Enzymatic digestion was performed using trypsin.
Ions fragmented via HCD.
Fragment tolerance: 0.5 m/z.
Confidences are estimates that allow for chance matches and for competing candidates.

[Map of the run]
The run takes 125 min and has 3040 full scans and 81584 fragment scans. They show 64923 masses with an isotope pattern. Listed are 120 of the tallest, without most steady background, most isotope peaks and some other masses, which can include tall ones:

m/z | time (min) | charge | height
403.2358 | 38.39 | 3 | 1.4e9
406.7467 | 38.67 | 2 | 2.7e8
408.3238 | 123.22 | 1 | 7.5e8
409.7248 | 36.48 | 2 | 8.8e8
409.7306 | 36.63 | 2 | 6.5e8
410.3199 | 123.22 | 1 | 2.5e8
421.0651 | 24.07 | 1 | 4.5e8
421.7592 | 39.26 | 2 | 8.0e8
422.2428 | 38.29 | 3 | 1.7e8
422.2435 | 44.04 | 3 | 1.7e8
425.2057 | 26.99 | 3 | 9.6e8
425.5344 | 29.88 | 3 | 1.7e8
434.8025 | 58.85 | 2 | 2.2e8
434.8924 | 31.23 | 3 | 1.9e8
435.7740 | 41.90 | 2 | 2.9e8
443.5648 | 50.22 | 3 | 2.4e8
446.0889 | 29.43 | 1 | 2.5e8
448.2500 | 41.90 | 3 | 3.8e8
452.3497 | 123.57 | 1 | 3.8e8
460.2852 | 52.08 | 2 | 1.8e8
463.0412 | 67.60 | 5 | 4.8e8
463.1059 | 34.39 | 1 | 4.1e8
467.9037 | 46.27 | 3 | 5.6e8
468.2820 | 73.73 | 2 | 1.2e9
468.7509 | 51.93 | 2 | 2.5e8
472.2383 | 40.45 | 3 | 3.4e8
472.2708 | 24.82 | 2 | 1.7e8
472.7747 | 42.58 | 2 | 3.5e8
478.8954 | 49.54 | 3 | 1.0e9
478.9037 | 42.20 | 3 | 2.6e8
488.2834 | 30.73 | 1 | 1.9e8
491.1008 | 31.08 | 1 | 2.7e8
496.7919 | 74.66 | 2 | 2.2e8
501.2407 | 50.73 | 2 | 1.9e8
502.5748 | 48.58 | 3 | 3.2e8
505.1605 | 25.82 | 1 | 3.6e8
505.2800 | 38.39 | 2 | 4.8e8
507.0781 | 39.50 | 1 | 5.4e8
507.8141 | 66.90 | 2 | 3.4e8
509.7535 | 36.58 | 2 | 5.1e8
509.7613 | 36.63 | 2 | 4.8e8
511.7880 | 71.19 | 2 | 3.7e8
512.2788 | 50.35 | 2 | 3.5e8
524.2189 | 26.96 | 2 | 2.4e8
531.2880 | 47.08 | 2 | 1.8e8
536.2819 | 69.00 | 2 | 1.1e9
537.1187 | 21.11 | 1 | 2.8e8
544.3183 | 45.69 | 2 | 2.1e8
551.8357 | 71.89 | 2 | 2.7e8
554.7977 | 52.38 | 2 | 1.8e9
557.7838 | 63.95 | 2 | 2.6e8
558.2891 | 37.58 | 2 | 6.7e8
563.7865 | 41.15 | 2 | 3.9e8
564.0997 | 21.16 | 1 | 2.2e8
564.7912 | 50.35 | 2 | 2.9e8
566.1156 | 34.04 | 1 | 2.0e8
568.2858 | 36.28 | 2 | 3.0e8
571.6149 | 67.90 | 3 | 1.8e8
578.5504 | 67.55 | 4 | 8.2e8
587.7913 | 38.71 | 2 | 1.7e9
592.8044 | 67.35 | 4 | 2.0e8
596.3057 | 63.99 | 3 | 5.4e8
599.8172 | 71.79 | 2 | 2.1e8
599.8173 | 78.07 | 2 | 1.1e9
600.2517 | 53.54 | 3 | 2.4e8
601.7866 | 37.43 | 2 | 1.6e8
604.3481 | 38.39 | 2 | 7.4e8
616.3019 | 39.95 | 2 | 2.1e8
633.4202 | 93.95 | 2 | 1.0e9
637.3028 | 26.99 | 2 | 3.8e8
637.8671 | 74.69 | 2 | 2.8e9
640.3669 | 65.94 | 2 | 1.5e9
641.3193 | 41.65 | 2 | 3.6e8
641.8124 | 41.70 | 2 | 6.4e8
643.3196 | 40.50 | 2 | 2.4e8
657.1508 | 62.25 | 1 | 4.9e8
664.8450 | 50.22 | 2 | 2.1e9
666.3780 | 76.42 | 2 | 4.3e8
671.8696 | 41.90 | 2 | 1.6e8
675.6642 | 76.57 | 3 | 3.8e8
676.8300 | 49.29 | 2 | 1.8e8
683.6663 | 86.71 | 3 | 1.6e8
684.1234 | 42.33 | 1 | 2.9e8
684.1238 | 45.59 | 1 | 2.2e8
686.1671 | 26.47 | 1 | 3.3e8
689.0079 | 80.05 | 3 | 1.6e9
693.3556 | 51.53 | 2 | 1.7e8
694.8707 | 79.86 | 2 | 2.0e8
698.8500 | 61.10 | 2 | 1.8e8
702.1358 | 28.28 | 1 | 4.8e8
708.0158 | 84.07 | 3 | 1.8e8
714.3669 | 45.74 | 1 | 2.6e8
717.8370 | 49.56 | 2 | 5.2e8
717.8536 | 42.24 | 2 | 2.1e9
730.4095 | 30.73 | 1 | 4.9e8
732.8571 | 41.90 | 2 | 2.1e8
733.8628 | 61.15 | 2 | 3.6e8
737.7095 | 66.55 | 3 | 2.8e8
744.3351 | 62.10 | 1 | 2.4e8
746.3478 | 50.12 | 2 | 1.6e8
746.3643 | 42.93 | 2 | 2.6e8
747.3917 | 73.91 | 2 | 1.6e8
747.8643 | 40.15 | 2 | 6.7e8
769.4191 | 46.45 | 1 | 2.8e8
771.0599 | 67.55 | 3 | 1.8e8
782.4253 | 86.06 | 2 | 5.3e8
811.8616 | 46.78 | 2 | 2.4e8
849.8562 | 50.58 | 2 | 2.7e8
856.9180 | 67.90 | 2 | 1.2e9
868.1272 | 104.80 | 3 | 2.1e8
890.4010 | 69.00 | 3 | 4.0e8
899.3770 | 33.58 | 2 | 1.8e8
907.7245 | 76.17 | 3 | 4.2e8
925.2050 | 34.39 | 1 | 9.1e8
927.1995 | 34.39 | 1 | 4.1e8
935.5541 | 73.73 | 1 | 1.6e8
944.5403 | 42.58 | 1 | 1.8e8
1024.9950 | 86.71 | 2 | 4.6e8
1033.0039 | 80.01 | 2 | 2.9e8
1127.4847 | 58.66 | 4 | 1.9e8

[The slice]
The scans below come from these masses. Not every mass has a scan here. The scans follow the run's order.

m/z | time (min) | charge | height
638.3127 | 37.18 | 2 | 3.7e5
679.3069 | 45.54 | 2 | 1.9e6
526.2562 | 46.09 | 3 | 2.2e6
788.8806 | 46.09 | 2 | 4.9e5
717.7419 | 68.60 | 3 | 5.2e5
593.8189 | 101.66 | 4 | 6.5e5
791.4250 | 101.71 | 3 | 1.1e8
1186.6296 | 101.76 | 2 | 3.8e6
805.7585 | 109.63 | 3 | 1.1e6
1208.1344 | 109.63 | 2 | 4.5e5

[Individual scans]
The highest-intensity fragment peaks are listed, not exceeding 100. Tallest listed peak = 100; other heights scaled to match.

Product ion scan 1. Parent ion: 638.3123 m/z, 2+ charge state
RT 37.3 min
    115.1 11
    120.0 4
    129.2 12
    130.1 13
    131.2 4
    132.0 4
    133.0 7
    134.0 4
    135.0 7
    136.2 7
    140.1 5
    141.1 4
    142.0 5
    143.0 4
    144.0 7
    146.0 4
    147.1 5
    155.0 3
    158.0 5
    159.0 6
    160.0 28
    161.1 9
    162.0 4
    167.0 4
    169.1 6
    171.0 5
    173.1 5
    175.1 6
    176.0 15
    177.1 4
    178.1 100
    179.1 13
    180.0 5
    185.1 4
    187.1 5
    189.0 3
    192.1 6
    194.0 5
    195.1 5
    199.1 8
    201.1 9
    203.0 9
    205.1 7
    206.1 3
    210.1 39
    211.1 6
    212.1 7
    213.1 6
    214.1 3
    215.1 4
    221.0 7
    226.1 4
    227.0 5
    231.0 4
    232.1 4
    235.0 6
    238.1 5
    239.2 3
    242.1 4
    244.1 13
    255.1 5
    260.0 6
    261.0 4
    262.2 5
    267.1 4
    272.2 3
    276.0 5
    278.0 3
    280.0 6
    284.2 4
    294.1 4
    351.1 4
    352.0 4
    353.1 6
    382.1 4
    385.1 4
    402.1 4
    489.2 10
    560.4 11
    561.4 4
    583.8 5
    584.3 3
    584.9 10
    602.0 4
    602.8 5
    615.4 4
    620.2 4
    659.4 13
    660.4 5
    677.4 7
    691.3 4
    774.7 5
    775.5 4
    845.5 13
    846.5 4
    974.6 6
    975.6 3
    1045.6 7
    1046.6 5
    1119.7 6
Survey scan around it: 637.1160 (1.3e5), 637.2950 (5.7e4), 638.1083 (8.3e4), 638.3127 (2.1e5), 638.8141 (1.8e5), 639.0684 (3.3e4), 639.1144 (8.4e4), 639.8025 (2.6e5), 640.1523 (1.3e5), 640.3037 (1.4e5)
Leading candidate: ETAEADVASLNR (confidence 0.90)
Fragment annotation: 175.1 y1; 489.2 y4; 560.4 y5; 659.4 y6; 845.5 y8; 974.6 y9; 1045.6 y10; 231.0 b2; 272.2 y2-17; 284.2 b3-18; 203.0 a2; 561.4 y5 M+1; 660.4 y6 M+1; 846.5 y8 M+1; 975.6 y9 M+1; 1046.6 y10 M+1

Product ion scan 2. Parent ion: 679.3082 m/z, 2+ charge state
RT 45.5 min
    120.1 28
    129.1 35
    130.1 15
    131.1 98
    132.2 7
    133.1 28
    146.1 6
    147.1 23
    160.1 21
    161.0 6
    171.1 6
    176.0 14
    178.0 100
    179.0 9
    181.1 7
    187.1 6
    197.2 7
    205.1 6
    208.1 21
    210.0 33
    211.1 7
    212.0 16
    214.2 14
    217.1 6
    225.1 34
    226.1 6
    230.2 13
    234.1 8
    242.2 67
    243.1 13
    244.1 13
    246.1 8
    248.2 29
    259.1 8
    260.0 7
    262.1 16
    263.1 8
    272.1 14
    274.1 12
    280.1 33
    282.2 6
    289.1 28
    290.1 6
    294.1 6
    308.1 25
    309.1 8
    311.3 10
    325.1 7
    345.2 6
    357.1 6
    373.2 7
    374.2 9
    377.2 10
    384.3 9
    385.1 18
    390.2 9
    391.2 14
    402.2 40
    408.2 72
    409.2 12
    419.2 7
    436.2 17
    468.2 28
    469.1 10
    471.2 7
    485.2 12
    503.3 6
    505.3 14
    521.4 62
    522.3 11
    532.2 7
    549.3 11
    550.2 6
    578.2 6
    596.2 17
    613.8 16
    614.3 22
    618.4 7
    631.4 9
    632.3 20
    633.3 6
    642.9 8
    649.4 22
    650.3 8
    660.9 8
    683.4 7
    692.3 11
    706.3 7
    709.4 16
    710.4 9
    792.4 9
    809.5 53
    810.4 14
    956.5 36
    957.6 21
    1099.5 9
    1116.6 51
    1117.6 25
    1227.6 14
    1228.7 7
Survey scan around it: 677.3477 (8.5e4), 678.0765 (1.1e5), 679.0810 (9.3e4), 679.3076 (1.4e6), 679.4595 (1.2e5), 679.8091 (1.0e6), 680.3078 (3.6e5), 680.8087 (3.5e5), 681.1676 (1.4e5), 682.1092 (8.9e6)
Leading candidate: LQC(cam)FC(cam)QLC(cam)TK (confidence 0.99)
Fragment annotation: 147.1 y1; 248.2 y2; 408.2 y3; 521.4 y4; 649.4 y5; 325.1 y5^2+; 809.5 y6; 956.5 y7; 1116.6 y8; 242.2 b2; 402.2 b3; 549.3 b4; 709.4 b5; 129.1 y1-18; 391.2 y3-17; 503.3 y4-18; 631.4 y5-18; 632.3 y5-17; 792.4 y6-17; 1099.5 y8-17; 1227.6 y9-17; 225.1 b2-17; 384.3 b3-18; 385.1 b3-17; 532.2 b4-17; 692.3 b5-17; 214.2 a2; 374.2 a3; 120.1 immonium F; 409.2 y3 M+1; 522.3 y4 M+1; 633.3 y5-17 M+1; 650.3 y5 M+1; 710.4 b5 M+1; 810.4 y6 M+1; 957.6 y7 M+1; 1117.6 y8 M+1; 1228.7 y9-17 M+1

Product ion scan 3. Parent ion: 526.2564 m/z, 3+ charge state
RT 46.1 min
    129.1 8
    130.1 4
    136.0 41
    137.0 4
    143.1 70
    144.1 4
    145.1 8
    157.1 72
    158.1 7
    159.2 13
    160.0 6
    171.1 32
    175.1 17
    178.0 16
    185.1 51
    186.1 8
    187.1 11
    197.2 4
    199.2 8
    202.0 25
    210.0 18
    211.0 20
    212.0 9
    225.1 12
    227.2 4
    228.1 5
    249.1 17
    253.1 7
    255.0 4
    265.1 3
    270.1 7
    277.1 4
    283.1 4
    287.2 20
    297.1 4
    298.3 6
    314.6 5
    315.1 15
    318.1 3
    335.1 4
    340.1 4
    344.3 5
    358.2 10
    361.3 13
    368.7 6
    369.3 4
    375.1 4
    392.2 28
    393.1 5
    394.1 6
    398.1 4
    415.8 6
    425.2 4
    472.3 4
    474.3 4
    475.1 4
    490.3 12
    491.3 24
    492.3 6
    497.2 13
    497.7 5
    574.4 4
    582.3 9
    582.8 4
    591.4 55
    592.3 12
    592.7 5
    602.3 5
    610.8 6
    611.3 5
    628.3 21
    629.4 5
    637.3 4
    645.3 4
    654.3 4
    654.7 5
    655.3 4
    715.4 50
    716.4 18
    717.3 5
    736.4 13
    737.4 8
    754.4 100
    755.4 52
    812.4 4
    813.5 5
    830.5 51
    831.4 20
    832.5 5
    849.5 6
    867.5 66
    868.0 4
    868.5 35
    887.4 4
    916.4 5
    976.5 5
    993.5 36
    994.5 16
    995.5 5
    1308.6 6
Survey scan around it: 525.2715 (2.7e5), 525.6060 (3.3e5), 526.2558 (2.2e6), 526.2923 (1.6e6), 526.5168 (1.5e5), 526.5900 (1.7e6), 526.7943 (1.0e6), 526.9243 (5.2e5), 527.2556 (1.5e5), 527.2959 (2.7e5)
Leading candidate: GLVSGGLYDSHVGC(cam)R (confidence 0.99)
Fragment annotation: 175.1 y1; 335.1 y2; 392.2 y3; 491.3 y4; 628.3 y5; 715.4 y6; 358.2 y6^2+; 830.5 y7; 415.8 y7^2+; 993.5 y8; 497.2 y8^2+; 582.3 y10^2+; 610.8 y11^2+; 654.3 y12^2+; 171.1 b2; 270.1 b3; 157.1 y1-18; 318.1 y2-17; 375.1 y3-17; 474.3 y4-17; 143.1 a2; 136.0 immonium Y; 393.1 y3 M+1; 492.3 y4 M+1; 629.4 y5 M+1; 716.4 y6 M+1; 831.4 y7 M+1; 994.5 y8 M+1

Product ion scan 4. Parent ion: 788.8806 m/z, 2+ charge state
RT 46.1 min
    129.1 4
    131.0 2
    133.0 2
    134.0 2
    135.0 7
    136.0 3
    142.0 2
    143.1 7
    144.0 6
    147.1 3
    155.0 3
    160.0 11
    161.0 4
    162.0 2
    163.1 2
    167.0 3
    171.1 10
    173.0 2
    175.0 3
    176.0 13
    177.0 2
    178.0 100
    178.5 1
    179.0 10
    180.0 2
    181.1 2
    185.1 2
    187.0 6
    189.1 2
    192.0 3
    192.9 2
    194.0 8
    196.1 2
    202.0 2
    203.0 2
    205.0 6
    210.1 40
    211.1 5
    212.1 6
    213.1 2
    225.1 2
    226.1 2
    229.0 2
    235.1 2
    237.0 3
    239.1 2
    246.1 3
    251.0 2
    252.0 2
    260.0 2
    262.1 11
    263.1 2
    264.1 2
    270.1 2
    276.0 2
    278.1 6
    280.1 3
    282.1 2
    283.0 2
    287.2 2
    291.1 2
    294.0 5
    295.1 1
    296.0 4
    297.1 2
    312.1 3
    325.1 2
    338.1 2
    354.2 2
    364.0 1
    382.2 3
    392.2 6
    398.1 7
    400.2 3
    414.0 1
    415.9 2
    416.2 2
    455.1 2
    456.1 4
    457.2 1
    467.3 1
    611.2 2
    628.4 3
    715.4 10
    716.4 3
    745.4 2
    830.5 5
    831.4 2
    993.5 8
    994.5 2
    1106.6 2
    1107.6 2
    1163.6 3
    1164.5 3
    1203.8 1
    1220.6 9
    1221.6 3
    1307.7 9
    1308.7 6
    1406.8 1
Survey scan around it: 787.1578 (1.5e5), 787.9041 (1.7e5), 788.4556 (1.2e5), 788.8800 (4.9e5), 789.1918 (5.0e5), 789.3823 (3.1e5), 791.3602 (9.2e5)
Same neutral mass as scan 3, in a different charge state and at about the same time. Recurring here: that scan's b2, y3, y5, y6, y7 and y8.
Leading candidate: GLVSGGLYDSHVGC(cam)R (confidence 0.90)
Fragment annotation: 392.2 y3; 628.4 y5; 715.4 y6; 830.5 y7; 993.5 y8; 1106.6 y9; 1163.6 y10; 1220.6 y11; 1307.7 y12; 171.1 b2; 143.1 a2; 716.4 y6 M+1; 831.4 y7 M+1; 994.5 y8 M+1; 1107.6 y9 M+1; 1164.5 y10 M+1; 1221.6 y11 M+1; 1308.7 y12 M+1

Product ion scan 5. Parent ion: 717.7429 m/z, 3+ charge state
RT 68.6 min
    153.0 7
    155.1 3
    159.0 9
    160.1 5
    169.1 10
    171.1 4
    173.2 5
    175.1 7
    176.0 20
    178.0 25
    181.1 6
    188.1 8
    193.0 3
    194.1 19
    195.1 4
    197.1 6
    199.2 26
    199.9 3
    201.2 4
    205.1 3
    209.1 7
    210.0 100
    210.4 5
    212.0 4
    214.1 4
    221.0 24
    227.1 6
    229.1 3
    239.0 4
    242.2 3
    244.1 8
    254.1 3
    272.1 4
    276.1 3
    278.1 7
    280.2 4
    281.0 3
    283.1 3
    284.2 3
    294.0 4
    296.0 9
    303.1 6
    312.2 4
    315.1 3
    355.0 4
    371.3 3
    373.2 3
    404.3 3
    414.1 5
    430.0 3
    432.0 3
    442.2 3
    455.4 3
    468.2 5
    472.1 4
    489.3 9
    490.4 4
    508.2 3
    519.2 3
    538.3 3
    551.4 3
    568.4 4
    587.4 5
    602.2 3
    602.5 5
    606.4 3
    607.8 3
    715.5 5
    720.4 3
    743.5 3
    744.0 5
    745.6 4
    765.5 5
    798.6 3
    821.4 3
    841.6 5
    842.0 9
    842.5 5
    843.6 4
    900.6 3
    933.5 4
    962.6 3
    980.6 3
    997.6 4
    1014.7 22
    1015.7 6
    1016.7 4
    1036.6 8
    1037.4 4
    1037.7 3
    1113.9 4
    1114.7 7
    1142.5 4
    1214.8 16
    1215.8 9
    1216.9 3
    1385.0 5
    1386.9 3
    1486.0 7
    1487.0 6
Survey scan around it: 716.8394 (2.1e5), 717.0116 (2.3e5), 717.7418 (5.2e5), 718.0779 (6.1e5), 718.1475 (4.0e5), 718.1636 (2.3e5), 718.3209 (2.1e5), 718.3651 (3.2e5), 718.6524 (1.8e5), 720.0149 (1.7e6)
Leading candidate: LIQDPVTGLTVNGQIIGEKR (confidence 0.99)
Fragment annotation: 175.1 y1; 489.3 y4; 602.5 y5; 715.5 y6; 900.6 y8; 1014.7 y9; 1214.8 y11; 1385.0 y13; 1486.0 y14; 743.5 y14^2+; 841.6 y16^2+; 199.2 a2; 1015.7 y9 M+1; 1215.8 y11 M+1; 1487.0 y14 M+1

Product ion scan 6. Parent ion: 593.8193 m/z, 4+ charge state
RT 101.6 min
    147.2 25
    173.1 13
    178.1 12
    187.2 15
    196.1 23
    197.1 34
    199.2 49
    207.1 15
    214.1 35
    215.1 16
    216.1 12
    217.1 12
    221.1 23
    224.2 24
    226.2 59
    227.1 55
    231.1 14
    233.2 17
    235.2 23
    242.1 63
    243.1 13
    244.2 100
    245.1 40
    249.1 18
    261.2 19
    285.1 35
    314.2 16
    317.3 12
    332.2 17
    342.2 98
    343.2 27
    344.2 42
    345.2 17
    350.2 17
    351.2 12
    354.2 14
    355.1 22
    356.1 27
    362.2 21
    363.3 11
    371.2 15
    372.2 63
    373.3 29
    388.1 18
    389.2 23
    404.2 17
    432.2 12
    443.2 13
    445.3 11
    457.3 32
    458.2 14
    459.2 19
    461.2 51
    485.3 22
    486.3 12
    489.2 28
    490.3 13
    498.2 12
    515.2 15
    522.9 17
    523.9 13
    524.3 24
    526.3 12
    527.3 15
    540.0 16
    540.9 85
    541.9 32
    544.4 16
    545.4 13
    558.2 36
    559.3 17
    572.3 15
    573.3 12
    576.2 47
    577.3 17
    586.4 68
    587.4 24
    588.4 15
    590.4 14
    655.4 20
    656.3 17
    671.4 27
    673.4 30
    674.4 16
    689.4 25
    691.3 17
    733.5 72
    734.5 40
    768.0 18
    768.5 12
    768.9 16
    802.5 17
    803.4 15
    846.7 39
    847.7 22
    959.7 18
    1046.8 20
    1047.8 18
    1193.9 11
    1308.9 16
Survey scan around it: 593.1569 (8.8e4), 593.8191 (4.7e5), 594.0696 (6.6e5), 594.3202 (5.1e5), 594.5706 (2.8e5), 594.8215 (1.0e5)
Leading candidate: QLFSGGTFPEDFSILFTIKPK (confidence 0.99)
Fragment annotation: 147.2 y1; 244.2 y2; 372.2 y3; 485.3 y4; 586.4 y5; 733.5 y6; 846.7 y7; 959.7 y8; 1046.8 y9; 1193.9 y10; 768.0 y13^2+; 242.1 b2; 389.2 b3; 590.4 b6; 691.3 b7; 226.2 y2-18; 354.2 y3-18; 224.2 b2-18; 371.2 b3-18; 459.2 b4-17; 572.3 b6-18; 673.4 b7-18; 214.1 a2; 587.4 y5 M+1; 734.5 y6 M+1; 847.7 y7 M+1

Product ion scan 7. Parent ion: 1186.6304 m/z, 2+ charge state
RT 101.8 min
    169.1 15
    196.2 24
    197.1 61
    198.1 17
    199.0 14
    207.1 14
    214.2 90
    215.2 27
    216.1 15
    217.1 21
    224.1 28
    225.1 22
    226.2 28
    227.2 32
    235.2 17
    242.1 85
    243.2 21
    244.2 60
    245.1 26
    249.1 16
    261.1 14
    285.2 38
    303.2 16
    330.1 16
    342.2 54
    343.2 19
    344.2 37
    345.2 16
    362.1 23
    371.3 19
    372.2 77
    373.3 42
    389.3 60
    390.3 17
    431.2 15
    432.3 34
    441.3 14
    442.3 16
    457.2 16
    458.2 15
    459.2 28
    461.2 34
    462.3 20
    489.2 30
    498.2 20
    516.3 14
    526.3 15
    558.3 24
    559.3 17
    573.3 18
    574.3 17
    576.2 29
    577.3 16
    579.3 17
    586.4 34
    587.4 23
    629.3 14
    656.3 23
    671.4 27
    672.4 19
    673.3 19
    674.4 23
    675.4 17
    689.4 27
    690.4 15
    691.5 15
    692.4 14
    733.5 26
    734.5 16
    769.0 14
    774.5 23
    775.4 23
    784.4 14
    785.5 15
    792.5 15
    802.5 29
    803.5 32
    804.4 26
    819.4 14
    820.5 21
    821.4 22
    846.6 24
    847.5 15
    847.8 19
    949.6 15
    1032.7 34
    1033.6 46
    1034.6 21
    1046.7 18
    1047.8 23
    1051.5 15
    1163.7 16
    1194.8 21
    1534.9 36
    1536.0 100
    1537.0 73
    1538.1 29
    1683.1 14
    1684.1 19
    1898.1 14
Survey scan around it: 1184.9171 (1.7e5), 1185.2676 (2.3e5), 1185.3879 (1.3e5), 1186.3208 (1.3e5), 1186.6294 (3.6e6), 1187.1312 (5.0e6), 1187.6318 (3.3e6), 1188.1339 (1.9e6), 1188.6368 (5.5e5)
Same neutral mass as scan 6, in a different charge state and at about the same time. Shared peaks include scan 6's b3, b7, y2, y3, y5, y6, y7 and y9.
Leading candidate: QLFSGGTFPEDFSILFTIKPK (confidence 0.99)
Fragment annotation: 244.2 y2; 372.2 y3; 586.4 y5; 733.5 y6; 846.6 y7; 1046.7 y9; 1534.9 y13; 242.1 b2; 389.3 b3; 691.5 b7; 226.2 y2-18; 224.1 b2-18; 371.3 b3-18; 459.2 b4-17; 516.3 b5-17; 573.3 b6-17; 674.4 b7-17; 820.5 b8-18; 821.4 b8-17; 214.2 a2; 390.3 b3 M+1; 734.5 y6 M+1; 847.5 y7 M+1

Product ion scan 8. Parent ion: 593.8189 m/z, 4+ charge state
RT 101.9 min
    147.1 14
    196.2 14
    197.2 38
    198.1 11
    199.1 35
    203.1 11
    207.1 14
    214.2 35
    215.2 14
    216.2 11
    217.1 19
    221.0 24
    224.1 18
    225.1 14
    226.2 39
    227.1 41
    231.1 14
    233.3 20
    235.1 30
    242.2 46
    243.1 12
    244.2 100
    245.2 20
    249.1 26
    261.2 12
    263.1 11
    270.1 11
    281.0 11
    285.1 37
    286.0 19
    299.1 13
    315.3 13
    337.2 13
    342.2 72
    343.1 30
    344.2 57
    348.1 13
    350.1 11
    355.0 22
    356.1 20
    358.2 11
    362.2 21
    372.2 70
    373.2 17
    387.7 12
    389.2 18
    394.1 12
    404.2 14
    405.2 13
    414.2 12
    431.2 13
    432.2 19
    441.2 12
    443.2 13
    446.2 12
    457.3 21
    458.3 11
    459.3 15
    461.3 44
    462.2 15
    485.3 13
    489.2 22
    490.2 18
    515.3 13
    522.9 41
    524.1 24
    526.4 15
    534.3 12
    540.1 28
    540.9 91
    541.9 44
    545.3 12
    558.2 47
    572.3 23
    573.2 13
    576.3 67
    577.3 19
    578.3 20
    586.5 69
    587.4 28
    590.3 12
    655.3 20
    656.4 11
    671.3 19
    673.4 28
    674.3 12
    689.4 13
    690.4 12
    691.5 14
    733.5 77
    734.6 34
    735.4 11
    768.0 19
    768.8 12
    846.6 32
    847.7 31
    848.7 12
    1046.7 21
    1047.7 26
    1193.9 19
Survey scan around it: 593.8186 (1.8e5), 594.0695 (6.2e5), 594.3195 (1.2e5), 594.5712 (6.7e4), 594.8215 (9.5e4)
The same neutral mass as scan 7, in a different charge state and at about the same time. Shared peaks include scan 7's b2, b3, y2, y3, y5, y6, y7 and y9.
Leading candidate: QLFSGGTFPEDFSILFTIKPK (confidence 0.99)
Fragment annotation: 147.1 y1; 244.2 y2; 372.2 y3; 485.3 y4; 586.5 y5; 733.5 y6; 846.6 y7; 1046.7 y9; 768.0 y13^2+; 242.2 b2; 389.2 b3; 226.2 y2-18; 459.3 b4-17; 515.3 b5-18; 572.3 b6-18; 673.4 b7-18; 214.2 a2; 590.3 b6 or b11^2+; 373.2 y3 M+1; 587.4 y5 M+1; 674.3 b7-18 M+1; 734.6 y6 M+1

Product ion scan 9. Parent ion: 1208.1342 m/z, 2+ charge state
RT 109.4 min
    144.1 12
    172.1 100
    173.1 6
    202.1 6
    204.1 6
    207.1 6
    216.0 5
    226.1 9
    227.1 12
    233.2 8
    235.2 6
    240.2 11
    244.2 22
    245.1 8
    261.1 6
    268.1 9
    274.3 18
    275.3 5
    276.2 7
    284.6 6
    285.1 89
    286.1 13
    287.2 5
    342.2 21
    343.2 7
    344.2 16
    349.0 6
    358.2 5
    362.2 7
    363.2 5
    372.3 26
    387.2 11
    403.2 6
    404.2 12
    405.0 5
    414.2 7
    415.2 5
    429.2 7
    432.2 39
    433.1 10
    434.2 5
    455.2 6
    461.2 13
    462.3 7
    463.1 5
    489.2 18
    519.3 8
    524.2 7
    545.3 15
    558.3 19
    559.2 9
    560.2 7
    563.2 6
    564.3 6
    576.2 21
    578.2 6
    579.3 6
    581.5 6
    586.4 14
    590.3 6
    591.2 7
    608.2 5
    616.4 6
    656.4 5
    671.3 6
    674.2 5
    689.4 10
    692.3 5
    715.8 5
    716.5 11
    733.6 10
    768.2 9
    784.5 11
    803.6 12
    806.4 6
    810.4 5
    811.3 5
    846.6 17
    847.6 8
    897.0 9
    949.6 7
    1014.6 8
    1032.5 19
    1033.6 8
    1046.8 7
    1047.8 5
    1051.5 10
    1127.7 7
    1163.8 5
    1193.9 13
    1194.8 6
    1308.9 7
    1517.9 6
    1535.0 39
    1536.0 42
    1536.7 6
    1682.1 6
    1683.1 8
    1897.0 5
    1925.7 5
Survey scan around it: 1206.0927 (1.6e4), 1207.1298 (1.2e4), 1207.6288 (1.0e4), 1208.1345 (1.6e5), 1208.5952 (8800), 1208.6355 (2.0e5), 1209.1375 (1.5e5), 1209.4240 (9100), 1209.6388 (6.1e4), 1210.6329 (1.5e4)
Compared with scan 6, this peptide measures about 43.01 Da heavier. Shared peaks include that scan's y2, y3, y5, y6, y7, y9, y10 and y13^2+. Shifted by that mass: that scan's b2 to 285.1, b3 to 432.2.
Leading candidate: (carb)-QLFSGGTFPEDFSILFTIKPK (confidence 0.90)
Fragment annotation: 244.2 y2; 372.3 y3; 586.4 y5; 733.6 y6; 846.6 y7; 1046.8 y9; 1193.9 y10; 1308.9 y11; 1535.0 y13; 768.2 y13^2+; 1682.1 y14; 1897.0 y17; 172.1 b1; 285.1 b2; 432.2 b3; 519.3 b4; 576.2 b5; 226.1 y2-18; 227.1 y2-17; 1517.9 y13-17; 268.1 b2-17; 414.2 b3-18; 558.3 b5-18; 616.4 b6-17; 144.1 a1; 404.2 a3; 716.5 b7-18 or y6-17; 433.1 b3 M+1; 847.6 y7 M+1; 1047.8 y9 M+1; 1194.8 y10 M+1; 1536.0 y13 M+1

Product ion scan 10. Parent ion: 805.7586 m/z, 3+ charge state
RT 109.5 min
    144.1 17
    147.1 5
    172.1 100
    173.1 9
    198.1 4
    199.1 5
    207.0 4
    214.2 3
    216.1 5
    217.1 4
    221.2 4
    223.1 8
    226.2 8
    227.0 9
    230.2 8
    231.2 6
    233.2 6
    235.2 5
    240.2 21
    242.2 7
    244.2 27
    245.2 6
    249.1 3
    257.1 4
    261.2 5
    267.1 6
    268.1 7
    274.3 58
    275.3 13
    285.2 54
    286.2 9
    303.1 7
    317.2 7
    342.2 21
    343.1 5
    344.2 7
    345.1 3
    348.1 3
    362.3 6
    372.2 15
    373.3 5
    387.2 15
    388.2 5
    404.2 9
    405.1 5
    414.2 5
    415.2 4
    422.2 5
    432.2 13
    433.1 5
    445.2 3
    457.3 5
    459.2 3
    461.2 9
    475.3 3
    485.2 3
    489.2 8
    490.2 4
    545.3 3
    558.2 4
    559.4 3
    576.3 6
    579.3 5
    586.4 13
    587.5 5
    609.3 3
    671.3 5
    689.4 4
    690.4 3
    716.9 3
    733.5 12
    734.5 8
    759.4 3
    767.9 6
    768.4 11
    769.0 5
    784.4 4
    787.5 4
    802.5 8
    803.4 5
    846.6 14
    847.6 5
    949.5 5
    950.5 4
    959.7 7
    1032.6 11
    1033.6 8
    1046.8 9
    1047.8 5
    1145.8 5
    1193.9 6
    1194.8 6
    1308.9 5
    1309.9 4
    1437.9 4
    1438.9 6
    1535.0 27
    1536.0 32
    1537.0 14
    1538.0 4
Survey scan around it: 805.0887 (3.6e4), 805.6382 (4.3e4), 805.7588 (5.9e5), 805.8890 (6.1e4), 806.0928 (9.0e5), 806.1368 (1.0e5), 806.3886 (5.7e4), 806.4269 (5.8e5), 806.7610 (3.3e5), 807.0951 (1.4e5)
The same neutral mass as scan 9, in a different charge state and at about the same time. Shared peaks include that scan's y5, y6, y7, y9, y10, y11, y13 and y13^2+.
Leading candidate: (carb)-QLFSGGTFPEDFSILFTIKPK (confidence 0.90)
Fragment annotation: 147.1 y1; 244.2 y2; 372.2 y3; 586.4 y5; 733.5 y6; 846.6 y7; 959.7 y8; 1046.8 y9; 1193.9 y10; 1308.9 y11; 1437.9 y12; 1535.0 y13; 767.9 y13^2+; 172.1 b1; 285.2 b2; 432.2 b3; 576.3 b5; 226.2 y2-18; 268.1 b2-17; 414.2 b3-18; 545.3 b10-18^2+; 144.1 a1; 257.1 a2; 404.2 a3; 373.3 y3 M+1; 587.5 y5 M+1; 847.6 y7 M+1; 1047.8 y9 M+1; 1194.8 y10 M+1; 1309.9 y11 M+1; 1536.0 y13 M+1

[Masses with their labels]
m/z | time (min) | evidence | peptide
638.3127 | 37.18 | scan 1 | ETAEADVASLNR
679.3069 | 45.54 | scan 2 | LQC(cam)FC(cam)QLC(cam)TK
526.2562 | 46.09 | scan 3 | GLVSGGLYDSHVGC(cam)R
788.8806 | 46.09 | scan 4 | GLVSGGLYDSHVGC(cam)R
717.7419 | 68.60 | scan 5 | LIQDPVTGLTVNGQIIGEKR
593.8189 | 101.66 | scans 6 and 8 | QLFSGGTFPEDFSILFTIKPK
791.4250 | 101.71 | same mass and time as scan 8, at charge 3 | QLFSGGTFPEDFSILFTIKPK
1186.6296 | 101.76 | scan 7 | QLFSGGTFPEDFSILFTIKPK
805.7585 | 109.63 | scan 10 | (carb)-QLFSGGTFPEDFSILFTIKPK
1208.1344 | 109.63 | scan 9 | (carb)-QLFSGGTFPEDFSILFTIKPK